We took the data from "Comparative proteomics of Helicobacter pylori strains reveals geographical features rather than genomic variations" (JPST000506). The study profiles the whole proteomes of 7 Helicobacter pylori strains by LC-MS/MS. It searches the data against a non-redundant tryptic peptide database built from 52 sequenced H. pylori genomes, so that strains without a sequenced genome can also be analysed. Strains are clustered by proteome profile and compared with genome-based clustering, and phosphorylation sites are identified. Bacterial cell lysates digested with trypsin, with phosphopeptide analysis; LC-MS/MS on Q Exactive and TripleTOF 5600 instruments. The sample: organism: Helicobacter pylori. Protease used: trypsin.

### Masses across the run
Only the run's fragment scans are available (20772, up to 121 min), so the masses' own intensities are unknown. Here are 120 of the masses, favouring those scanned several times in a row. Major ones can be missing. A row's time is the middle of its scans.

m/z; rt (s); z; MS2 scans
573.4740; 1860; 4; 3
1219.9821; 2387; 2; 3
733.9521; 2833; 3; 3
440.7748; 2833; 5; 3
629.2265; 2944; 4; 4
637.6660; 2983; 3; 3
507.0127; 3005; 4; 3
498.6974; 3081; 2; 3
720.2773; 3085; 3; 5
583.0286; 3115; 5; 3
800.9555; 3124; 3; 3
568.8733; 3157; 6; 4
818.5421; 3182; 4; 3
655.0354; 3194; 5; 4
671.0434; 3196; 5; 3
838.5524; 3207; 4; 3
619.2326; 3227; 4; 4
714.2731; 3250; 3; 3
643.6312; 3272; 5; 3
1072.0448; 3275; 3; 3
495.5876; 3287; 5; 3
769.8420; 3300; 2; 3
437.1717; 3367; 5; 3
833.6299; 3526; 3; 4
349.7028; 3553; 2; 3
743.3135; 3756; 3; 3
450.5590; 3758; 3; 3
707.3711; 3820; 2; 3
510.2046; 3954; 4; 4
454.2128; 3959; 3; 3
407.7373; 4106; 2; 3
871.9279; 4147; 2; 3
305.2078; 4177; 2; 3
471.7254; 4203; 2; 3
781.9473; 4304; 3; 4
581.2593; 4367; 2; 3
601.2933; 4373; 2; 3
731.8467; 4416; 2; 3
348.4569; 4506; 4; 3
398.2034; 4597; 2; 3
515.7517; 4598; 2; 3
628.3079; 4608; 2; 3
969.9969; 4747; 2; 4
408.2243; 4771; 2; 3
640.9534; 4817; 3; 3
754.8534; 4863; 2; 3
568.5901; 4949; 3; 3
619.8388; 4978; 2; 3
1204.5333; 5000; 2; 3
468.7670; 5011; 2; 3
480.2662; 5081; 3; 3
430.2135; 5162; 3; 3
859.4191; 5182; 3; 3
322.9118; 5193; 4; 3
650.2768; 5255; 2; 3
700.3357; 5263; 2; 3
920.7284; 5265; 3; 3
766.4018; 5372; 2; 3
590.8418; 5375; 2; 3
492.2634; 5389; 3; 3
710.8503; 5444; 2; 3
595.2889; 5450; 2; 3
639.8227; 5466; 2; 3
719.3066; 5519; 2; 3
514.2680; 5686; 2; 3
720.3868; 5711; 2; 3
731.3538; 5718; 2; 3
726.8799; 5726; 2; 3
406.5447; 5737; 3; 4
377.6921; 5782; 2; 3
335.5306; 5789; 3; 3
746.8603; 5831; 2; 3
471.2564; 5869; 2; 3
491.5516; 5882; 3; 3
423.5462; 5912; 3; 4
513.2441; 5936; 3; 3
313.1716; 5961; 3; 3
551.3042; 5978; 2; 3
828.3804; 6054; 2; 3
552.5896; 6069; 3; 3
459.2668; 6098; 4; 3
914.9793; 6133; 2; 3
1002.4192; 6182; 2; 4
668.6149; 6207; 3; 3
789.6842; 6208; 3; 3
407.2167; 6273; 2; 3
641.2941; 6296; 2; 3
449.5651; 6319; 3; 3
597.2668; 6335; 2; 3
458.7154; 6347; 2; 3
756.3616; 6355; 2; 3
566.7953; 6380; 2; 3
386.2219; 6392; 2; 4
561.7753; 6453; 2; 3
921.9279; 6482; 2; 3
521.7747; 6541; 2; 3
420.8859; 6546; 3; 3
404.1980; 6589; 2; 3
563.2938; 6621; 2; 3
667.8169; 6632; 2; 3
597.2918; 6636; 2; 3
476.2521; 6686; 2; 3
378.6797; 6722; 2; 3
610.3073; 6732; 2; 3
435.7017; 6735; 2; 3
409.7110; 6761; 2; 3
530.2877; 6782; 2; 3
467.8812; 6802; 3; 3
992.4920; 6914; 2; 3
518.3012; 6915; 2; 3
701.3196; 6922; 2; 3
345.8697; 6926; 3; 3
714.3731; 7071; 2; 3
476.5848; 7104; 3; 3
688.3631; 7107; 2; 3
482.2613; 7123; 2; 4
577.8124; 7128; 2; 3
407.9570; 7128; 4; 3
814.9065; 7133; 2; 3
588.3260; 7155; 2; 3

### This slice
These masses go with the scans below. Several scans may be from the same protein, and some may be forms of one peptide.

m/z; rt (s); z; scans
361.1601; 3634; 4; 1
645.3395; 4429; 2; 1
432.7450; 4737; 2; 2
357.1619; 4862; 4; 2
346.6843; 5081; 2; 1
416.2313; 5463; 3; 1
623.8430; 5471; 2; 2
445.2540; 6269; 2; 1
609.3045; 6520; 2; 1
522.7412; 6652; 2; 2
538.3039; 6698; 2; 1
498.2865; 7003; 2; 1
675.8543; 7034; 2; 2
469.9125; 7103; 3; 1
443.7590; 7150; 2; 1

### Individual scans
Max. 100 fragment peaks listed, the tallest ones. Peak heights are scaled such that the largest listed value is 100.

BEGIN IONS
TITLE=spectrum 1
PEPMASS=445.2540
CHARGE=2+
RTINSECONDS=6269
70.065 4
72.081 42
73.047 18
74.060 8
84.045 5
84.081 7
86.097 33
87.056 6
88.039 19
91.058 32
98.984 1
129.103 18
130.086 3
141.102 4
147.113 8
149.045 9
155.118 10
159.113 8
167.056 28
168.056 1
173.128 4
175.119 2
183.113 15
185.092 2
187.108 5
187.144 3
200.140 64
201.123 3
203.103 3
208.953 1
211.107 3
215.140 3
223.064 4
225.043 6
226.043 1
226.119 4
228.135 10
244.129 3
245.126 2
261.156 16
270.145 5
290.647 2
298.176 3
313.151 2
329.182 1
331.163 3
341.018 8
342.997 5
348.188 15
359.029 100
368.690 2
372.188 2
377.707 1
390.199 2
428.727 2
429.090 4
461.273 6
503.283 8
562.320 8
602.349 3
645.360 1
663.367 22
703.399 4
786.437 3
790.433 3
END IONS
Identified fragments:
147.113: y1
261.156: y2
390.199: y3
503.283: y4
602.349: y5
703.399: y6
790.433: y7
187.108: b2
129.103: y1-H2O
130.086: y1-NH3
244.129: y2-NH3
372.188: y3-H2O
270.145: b3-H2O
159.113: a2
72.081: imm V
74.060: imm T
84.045: imm E-H2O
84.081: imm K-NH3
86.097: imm L/I
87.056: imm N
Peptide call: VSTVLENK
Match confidence: very strong

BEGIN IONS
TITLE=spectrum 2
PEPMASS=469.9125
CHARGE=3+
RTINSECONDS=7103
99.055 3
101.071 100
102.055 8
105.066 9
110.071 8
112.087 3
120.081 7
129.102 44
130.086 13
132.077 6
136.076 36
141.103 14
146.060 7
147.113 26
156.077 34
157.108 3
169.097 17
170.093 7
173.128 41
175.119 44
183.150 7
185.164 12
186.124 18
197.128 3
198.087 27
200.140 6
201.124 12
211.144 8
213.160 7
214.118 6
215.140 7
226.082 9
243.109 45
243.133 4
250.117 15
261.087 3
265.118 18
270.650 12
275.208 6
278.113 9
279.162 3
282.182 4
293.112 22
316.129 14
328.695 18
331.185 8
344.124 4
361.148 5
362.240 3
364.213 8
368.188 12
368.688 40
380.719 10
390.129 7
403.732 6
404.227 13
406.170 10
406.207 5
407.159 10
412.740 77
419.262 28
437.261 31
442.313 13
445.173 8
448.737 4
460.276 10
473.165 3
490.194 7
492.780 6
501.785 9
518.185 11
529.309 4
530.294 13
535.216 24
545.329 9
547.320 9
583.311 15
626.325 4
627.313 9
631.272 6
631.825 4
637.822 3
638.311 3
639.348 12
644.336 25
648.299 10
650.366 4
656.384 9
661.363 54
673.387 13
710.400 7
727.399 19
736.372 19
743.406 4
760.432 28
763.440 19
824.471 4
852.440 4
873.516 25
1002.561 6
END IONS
Identified fragments:
147.113: y1
275.208: y2
362.240: y3
419.262: y4
547.320: y5
661.363: y6
331.185: y6++
760.432: y7
380.719: y7++
873.516: y8
437.261: y8++
1002.561: y9
501.785: y9++
583.311: y10++
243.109: b2
406.170: b3
535.216: b4
648.299: b5
129.102: y1-H2O
130.086: y1-NH3
529.309: y5-H2O
530.294: y5-NH3
644.336: y6-NH3
743.406: y7-NH3
492.780: y9-H2O++
631.825: y11-NH3++
226.082: b2-NH3
518.185: b4-NH3
631.272: b5-NH3
101.071: a1
185.164: internal LV-CO
186.124: internal VN-CO
213.160: internal LV
214.118: internal VN
215.140: internal EL-CO
243.133: internal EL
250.117: internal NY-CO
265.118: internal YE-CO
278.113: internal NY
293.112: internal YE
407.159: internal NYE
102.055: imm E
136.076: imm Y
Peptide call: [+57.0215]-ANYELVNQGSKK
Match confidence: weak

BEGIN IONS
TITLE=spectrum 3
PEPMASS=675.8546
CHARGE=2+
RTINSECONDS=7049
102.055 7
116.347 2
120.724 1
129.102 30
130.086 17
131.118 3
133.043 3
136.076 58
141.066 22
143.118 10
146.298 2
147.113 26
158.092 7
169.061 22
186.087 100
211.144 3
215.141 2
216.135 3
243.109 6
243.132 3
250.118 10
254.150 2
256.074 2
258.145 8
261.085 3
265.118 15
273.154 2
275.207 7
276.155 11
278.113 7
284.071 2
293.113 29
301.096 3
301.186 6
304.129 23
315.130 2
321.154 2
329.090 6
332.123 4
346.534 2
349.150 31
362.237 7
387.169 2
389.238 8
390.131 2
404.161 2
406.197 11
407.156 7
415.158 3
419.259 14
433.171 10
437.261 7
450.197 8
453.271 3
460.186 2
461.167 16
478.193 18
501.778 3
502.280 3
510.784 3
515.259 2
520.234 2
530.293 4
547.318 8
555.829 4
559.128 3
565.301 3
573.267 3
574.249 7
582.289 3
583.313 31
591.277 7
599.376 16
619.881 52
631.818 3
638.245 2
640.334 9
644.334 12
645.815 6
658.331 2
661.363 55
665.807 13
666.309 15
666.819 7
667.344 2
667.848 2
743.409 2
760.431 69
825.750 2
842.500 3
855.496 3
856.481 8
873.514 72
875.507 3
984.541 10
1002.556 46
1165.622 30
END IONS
Identified fragments:
147.113: y1
275.207: y2
362.237: y3
419.259: y4
547.318: y5
661.363: y6
760.431: y7
873.514: y8
437.261: y8++
1002.556: y9
501.778: y9++
1165.622: y10
583.313: y10++
640.334: y11++
186.087: b2
349.150: b3
478.193: b4
591.277: b5
129.102: y1-H2O
130.086: y1-NH3
530.293: y5-NH3
644.334: y6-NH3
743.409: y7-NH3
855.496: y8-H2O
856.481: y8-NH3
984.541: y9-H2O
631.818: y11-NH3++
169.061: b2-NH3
332.123: b3-NH3
460.186: b4-H2O
461.167: b4-NH3
573.267: b5-H2O
574.249: b5-NH3
158.092: a2
321.154: a3
450.197: a4
667.344: parent-NH3++
215.141: internal EL-CO
216.135: internal SK
243.109: internal NQ
243.132: internal EL
250.118: internal NY-CO
265.118: internal YE-CO
273.154: internal GSK
278.113: internal NY
293.113: internal YE
406.197: internal YEL
407.156: internal NYE
102.055: imm E
136.076: imm Y
502.280: y9++ 13C
667.848: parent-NH3++ 13C
Peptide call: ANYELVNQGSKK
Match confidence: very strong

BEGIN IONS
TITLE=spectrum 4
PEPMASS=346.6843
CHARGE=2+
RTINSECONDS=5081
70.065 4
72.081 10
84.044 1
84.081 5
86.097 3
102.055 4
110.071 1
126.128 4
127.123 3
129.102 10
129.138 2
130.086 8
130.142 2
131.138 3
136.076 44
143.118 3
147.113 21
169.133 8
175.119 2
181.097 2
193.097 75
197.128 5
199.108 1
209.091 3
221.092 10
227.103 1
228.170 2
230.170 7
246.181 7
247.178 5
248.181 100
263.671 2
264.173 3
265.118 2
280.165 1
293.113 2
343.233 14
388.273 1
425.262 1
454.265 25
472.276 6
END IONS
Identified fragments: no ion series assigned
Peptide call: none found

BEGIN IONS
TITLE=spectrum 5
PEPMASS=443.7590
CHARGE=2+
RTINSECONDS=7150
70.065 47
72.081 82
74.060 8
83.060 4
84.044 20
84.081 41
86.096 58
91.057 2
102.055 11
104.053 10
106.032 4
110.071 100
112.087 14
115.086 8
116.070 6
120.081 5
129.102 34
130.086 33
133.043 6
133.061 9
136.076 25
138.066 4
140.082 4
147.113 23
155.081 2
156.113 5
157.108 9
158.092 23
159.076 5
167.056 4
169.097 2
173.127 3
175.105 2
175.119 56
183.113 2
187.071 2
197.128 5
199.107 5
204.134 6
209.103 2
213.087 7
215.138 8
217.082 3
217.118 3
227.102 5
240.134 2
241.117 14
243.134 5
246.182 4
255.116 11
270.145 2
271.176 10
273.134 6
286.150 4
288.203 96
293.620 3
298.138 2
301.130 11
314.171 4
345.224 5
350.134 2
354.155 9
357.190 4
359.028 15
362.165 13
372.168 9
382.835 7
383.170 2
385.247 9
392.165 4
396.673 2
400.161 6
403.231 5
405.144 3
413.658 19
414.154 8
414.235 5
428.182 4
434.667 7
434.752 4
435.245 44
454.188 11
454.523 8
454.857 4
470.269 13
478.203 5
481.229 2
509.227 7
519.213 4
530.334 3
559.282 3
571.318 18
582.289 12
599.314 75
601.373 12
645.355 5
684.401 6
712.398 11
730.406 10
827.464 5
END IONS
Identified fragments:
175.119: y1
288.203: y2
530.334: y4
601.373: y5
730.406: y6
286.150: b2
357.190: b3
470.269: b4
599.314: b5
712.398: b6
157.108: y1-H2O
158.092: y1-NH3
271.176: y2-NH3
582.289: b5-NH3
571.318: a5
684.401: a6
434.752: parent-H2O++
435.245: parent-NH3++
314.171: internal EAL
84.044: imm E-H2O
86.096: imm L/I
102.055: imm E
112.087: imm R-NH3
Peptide call: REALELR
Match confidence: very strong

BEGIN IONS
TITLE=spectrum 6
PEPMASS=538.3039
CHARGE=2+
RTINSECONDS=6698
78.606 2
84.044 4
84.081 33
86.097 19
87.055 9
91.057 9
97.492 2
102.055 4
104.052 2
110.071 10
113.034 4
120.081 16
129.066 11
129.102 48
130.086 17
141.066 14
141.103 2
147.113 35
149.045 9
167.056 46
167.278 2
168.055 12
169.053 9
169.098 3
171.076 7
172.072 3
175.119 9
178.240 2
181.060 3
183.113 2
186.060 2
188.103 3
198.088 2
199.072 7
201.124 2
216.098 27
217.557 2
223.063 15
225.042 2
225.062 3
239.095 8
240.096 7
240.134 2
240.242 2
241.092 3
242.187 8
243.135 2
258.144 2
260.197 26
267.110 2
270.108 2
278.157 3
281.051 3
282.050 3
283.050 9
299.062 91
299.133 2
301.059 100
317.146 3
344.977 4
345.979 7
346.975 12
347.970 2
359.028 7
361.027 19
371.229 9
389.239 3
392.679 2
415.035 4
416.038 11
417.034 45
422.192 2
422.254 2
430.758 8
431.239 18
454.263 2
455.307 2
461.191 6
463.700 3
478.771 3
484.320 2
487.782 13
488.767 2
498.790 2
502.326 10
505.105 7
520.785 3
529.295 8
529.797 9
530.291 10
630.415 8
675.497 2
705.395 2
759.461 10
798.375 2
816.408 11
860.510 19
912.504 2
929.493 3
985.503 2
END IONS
Identified fragments:
147.113: y1
260.197: y2
389.239: y3
502.326: y4
630.415: y5
759.461: y6
860.510: y7
430.758: y7++
487.782: y8++
216.098: b2
317.146: b3
816.408: b7
929.493: b8
129.102: y1-H2O
130.086: y1-NH3
242.187: y2-H2O
371.229: y3-H2O
478.771: y8-H2O++
198.088: b2-H2O
199.072: b2-NH3
299.133: b3-H2O
188.103: a2
529.295: parent-H2O++
84.044: imm E-H2O
84.081: imm K-NH3
86.097: imm L/I
87.055: imm N
102.055: imm E
529.797: parent-H2O++ 13C
Peptide call: TNTEKLELK
Match confidence: very strong

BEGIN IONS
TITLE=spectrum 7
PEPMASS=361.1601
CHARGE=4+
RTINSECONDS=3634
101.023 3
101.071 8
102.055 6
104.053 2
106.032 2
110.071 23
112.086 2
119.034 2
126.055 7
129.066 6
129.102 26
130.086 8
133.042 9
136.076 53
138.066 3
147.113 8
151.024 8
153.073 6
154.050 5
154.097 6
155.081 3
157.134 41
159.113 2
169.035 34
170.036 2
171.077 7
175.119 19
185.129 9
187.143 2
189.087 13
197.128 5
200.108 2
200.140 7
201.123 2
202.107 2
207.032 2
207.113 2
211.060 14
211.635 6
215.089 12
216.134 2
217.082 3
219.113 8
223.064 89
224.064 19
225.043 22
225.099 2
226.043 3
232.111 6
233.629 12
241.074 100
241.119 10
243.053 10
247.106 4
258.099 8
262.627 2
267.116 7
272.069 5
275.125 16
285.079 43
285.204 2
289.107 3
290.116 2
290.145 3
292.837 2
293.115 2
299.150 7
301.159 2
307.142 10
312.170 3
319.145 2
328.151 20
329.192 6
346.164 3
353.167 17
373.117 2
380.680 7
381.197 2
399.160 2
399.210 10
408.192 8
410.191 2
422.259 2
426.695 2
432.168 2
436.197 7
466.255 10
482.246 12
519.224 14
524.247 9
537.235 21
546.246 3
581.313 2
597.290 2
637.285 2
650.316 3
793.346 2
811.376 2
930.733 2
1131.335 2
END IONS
Identified fragments:
175.119: y1
399.210: y3
200.108: y3++
546.246: y4
275.125: b2
138.066: b2++
346.164: b3
637.285: b5
319.145: b5++
399.160: b6++
381.197: y3-H2O
482.246: y4-CH4SO
581.313: y5-CH4SO
328.151: b3-H2O
101.071: imm Q
104.053: imm M
110.071: imm H
112.086: imm R-NH3
133.042: imm C(cam)
136.076: imm Y
Peptide call: HHAYQC[+57.0215]VM[+15.9949]SHR
Match confidence: very strong

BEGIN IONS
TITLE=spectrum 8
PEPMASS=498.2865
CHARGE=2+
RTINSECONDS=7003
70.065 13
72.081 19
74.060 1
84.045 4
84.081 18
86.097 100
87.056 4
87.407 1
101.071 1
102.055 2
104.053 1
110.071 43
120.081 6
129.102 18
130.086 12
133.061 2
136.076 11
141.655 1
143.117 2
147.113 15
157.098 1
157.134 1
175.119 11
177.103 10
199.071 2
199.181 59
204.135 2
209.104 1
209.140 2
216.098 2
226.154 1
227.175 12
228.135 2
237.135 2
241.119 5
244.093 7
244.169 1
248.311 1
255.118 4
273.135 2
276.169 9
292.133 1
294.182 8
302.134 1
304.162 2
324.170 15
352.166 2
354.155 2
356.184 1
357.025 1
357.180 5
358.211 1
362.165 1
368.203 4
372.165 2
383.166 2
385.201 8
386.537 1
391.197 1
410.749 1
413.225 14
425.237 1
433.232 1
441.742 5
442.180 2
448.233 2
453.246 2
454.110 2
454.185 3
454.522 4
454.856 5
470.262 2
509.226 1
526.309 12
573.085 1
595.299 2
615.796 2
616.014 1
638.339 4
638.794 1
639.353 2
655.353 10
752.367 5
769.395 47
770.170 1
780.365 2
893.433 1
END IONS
Identified fragments:
175.119: y1
276.169: y2
413.225: y3
526.309: y4
655.353: y5
769.395: y6
385.201: y6++
441.742: y7++
227.175: b2
470.262: b4
752.367: y6-NH3
433.232: y7-NH3++
199.181: a2
216.098: internal NE-CO
228.135: internal IN
244.093: internal NE
357.180: internal INE
74.060: imm T
84.045: imm E-H2O
86.097: imm L/I
87.056: imm N
102.055: imm E
110.071: imm H
Peptide call: LINEIHTR
Match confidence: very strong

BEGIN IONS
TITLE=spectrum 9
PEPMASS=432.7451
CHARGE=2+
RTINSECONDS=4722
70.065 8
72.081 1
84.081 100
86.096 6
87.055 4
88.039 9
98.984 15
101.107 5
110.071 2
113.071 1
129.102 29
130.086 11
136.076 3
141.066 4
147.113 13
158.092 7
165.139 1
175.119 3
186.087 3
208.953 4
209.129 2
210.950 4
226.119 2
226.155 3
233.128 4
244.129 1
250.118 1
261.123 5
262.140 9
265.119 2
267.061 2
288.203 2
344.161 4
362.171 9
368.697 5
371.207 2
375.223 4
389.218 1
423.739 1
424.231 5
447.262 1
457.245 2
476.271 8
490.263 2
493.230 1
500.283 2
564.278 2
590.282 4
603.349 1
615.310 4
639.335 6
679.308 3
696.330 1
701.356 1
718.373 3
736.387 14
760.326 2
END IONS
Identified fragments:
147.113: y1
262.140: y2
375.223: y3
476.271: y4
639.335: y5
736.387: y6
368.697: y6++
226.155: b2
389.218: b3
490.263: b4
603.349: b5
718.373: b6
129.102: y1-H2O
130.086: y1-NH3
244.129: y2-H2O
209.129: b2-NH3
371.207: b3-H2O
701.356: b6-NH3
101.107: a1
423.739: parent-H2O++
424.231: parent-NH3++
344.161: internal PYT-H2O
362.171: internal PYT
493.230: internal YTID
590.282: internal PYTID
70.065: imm P
84.081: imm K-NH3
86.096: imm L/I
88.039: imm D
136.076: imm Y
Peptide call: KPYTIDK
Match confidence: very strong

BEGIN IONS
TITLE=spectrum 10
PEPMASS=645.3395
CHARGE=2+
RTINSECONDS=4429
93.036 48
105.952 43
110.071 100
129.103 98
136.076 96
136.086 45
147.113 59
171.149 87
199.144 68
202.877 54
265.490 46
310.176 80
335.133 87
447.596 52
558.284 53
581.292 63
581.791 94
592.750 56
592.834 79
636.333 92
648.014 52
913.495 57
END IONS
Identified fragments: no ion series assigned
Peptide call: no reliable match

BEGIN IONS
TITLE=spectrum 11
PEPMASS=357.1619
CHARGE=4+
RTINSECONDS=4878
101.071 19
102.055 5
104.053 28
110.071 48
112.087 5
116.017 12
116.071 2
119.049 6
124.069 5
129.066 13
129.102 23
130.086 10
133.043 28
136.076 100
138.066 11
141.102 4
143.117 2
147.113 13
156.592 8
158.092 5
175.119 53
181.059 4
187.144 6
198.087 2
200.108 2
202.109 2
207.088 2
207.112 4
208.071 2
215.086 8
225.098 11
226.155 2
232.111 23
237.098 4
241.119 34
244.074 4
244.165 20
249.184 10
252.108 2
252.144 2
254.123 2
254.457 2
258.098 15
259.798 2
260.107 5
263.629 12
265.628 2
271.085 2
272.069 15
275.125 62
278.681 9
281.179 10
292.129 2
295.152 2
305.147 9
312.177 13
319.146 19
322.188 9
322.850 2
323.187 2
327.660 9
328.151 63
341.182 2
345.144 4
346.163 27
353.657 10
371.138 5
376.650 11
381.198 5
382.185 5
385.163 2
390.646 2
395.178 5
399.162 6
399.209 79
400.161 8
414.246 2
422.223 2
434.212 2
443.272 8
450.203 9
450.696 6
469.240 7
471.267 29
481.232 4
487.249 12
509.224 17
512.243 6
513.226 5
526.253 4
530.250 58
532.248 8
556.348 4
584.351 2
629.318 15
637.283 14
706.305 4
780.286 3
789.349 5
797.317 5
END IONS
Relative to scan 7, the neutral mass is about 15.99 Da lighter. Recurring here: scan 7's b2++, b3, b5, b5++, b6++, y1, y3 and y3++. Moved by the same mass: that scan's y4 to 530.250.
Identified fragments:
175.119: y1
312.177: y2
156.592: y2++
399.209: y3
200.108: y3++
530.250: y4
265.628: y4++
629.318: y5
789.349: y6
395.178: y6++
275.125: b2
138.066: b2++
346.163: b3
509.224: b4
637.283: b5
319.146: b5++
797.317: b6
399.162: b6++
158.092: y1-NH3
295.152: y2-NH3
381.198: y3-H2O
382.185: y3-NH3
512.243: y4-H2O
513.226: y4-NH3
450.203: y7-H2O++
450.696: y7-NH3++
328.151: b3-H2O
780.286: b6-NH3
390.646: b6-NH3++
481.232: a4
207.088: internal SH-H2O
225.098: internal SH
232.111: internal C[+57.0215]V-CO
260.107: internal C[+57.0215]V
292.129: internal YQ
101.071: imm Q
104.053: imm M
110.071: imm H
112.087: imm R-NH3
133.043: imm C(cam)
136.076: imm Y
Peptide call: HHAYQC[+57.0215]VMSHR
Match confidence: very strong

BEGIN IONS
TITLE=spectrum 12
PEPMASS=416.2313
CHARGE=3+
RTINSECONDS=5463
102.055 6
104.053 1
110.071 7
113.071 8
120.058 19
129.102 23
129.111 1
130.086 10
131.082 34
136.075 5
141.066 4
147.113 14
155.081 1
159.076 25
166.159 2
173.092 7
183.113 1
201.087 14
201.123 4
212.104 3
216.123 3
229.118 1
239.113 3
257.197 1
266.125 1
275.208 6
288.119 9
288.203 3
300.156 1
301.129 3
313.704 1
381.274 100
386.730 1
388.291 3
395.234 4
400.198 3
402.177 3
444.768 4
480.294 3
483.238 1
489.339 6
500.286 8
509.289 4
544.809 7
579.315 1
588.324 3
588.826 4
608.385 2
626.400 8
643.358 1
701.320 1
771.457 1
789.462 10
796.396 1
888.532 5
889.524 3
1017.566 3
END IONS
Identified fragments:
147.113: y1
275.208: y2
388.291: y3
489.339: y4
626.400: y5
313.704: y5++
789.462: y6
395.234: y6++
888.532: y7
444.768: y7++
1017.566: y8
509.289: y8++
544.809: y9++
588.324: y10++
159.076: b2
129.102: y1-H2O
130.086: y1-NH3
257.197: y2-H2O
608.385: y5-H2O
771.457: y6-H2O
500.286: y8-H2O++
579.315: y10-H2O++
141.066: b2-H2O
212.104: b3-H2O
131.082: a2
173.092: internal AE-CO
201.087: internal AE
201.123: internal EV-CO
229.118: internal EV
239.113: internal HT
288.119: internal SAE
300.156: internal AEV
301.129: internal YH
400.198: internal VYH
402.177: internal YHT
480.294: internal HTLK
102.055: imm E
110.071: imm H
136.075: imm Y
588.826: y10++ 13C
Peptide call: ASAEVYHTLKK
Match confidence: very strong

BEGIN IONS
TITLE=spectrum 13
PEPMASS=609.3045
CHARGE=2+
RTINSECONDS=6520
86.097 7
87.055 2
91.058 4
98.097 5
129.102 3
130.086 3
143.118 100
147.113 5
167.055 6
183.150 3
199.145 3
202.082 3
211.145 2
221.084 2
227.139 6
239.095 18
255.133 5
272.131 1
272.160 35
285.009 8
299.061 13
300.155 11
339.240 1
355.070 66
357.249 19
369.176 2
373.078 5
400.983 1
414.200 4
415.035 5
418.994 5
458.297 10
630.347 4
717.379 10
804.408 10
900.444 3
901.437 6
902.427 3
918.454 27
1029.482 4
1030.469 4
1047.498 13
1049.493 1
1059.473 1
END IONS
Identified fragments:
147.113: y1
357.249: y3
458.297: y4
630.347: y6
717.379: y7
804.408: y8
918.454: y9
1047.498: y10
300.155: b2
414.200: b3
129.102: y1-H2O
130.086: y1-NH3
339.240: y3-H2O
900.444: y9-H2O
901.437: y9-NH3
1029.482: y10-H2O
1030.469: y10-NH3
143.118: a1
272.160: a2
183.150: internal PI-CO
202.082: internal NS
211.145: internal PI
86.097: imm L/I
87.055: imm N
Peptide call: [+57.0215]-LENSSGDTPIK
Match confidence: moderate

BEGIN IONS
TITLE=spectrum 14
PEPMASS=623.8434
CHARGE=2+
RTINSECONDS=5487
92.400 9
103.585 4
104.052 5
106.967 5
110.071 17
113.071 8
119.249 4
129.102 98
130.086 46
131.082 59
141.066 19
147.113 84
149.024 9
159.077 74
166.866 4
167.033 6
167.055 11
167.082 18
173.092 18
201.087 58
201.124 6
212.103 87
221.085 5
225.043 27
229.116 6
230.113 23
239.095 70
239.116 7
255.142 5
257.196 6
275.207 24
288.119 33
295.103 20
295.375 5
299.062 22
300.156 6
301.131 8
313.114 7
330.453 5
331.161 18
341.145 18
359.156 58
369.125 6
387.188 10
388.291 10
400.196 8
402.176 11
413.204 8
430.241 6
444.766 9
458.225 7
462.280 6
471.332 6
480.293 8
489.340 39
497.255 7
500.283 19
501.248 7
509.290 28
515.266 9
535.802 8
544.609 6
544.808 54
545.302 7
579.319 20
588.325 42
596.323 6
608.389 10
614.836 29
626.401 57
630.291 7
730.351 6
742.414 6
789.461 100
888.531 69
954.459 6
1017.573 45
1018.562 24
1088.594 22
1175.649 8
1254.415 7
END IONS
The same neutral mass as scan 12, at another charge and at about the same time. Shared peaks include scan 12's y5, y6, y7, y7++, y8, y8++, y9++ and y10++.
Identified fragments:
147.113: y1
275.207: y2
388.291: y3
489.340: y4
626.401: y5
789.461: y6
888.531: y7
444.766: y7++
1017.573: y8
509.290: y8++
544.808: y9++
1175.649: y10
588.325: y10++
159.077: b2
230.113: b3
359.156: b4
458.225: b5
129.102: y1-H2O
130.086: y1-NH3
257.196: y2-H2O
471.332: y4-H2O
608.389: y5-H2O
500.283: y8-H2O++
535.802: y9-H2O++
579.319: y10-H2O++
141.066: b2-H2O
212.103: b3-H2O
341.145: b4-H2O
954.459: b9-H2O
131.082: a2
331.161: a4
614.836: parent-H2O++
173.092: internal AE-CO
201.087: internal AE
239.116: internal HT
288.119: internal SAE
300.156: internal AEV
301.131: internal YH
387.188: internal SAEV
400.196: internal VYH
402.176: internal YHT
480.293: internal HTLK
501.248: internal VYHT
110.071: imm H
Peptide call: ASAEVYHTLKK
Match confidence: very strong

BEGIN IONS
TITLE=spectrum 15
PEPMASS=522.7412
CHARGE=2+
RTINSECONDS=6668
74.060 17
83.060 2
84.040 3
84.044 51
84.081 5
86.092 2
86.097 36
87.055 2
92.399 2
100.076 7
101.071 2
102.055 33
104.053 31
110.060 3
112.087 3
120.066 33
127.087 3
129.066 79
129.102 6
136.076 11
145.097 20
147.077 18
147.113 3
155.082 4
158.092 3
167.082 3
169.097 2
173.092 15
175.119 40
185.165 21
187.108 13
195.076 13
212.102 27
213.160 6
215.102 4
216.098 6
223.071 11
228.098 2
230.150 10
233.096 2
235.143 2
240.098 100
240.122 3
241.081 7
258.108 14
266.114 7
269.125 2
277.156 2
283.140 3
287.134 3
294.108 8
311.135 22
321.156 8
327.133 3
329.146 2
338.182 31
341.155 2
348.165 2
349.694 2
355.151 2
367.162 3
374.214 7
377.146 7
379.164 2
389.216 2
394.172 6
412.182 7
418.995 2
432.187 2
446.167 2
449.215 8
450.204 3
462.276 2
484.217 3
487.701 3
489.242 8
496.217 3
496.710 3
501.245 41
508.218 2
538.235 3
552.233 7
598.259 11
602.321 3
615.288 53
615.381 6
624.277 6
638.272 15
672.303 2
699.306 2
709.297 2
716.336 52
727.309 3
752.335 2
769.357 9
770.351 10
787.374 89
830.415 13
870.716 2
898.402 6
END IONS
Identified fragments:
175.119: y1
338.182: y2
501.245: y3
615.288: y4
716.336: y5
787.374: y6
258.108: b2
329.146: b3
158.092: y1-NH3
321.156: y2-NH3
484.217: y3-NH3
598.259: y4-NH3
699.306: y5-NH3
769.357: y6-H2O
770.351: y6-NH3
898.402: y7-NH3
449.215: y7-H2O++
240.098: b2-H2O
241.081: b2-NH3
311.135: b3-H2O
412.182: b4-H2O
102.055: a1
145.097: internal AT-CO
155.082: internal AT-H2O
173.092: internal AT
216.098: internal TN
269.125: internal ATN-H2O
287.134: internal ATN
327.133: internal YY
379.164: internal TNY
74.060: imm T
84.044: imm E-H2O
87.055: imm N
101.071: imm Q
112.087: imm R-NH3
136.076: imm Y
Peptide call: EQATNYYR
Match confidence: very strong
Another precursor seems to contribute: IVNNIDAQR [z=2] - b2 213.160, y3 374.214, y4 489.242, y5 602.321, y7 830.415

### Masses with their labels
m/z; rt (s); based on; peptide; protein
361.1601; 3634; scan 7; HHAYQC[+57.0215]VM[+15.9949]SHR; eno
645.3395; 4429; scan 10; unlabelled; -
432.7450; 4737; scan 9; KPYTIDK; Polyisoprenoid-binding protein (A0A0J8GYW4)
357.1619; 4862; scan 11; HHAYQC[+57.0215]VMSHR; eno
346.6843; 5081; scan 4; unlabelled; -
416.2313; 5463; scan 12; ASAEVYHTLKK; eno
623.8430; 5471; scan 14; ASAEVYHTLKK; eno
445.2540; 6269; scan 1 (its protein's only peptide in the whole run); VSTVLENK; fliG (rests on one peptide)
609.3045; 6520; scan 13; [+57.0215]-LENSSGDTPIK (uncertain); fbp, if the peptide is right
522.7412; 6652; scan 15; EQATNYYR; DUF4006 family protein (A0AB73HK52)
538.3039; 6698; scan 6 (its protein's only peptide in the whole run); TNTEKLELK; rpmG (rests on one peptide)
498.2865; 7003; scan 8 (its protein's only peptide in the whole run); LINEIHTR; Phosphoribosyltransferase (A0A2T6SR47) (rests on one peptide)
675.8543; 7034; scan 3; ANYELVNQGSKK; DUF4006 family protein (A0AB73HK52)
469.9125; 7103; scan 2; [+57.0215]-ANYELVNQGSKK (uncertain); DUF4006 family protein (A0AB73HK52), if the peptide is right
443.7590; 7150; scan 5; REALELR; eno

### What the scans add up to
- Scans 3 and 15: 2 peptides of DUF4006 family protein (BB451_02590, A0AB73HK52). These scans cover residues 34-41 and 57-68 of its 68 residues. Scan 2 may belong here too.
- Scans 5, 7, 11, 12 and 14: 3 peptides of Enolase (eno, P48285). These scans cover residues 46-52, 181-191 and 357-367 of its 426 residues.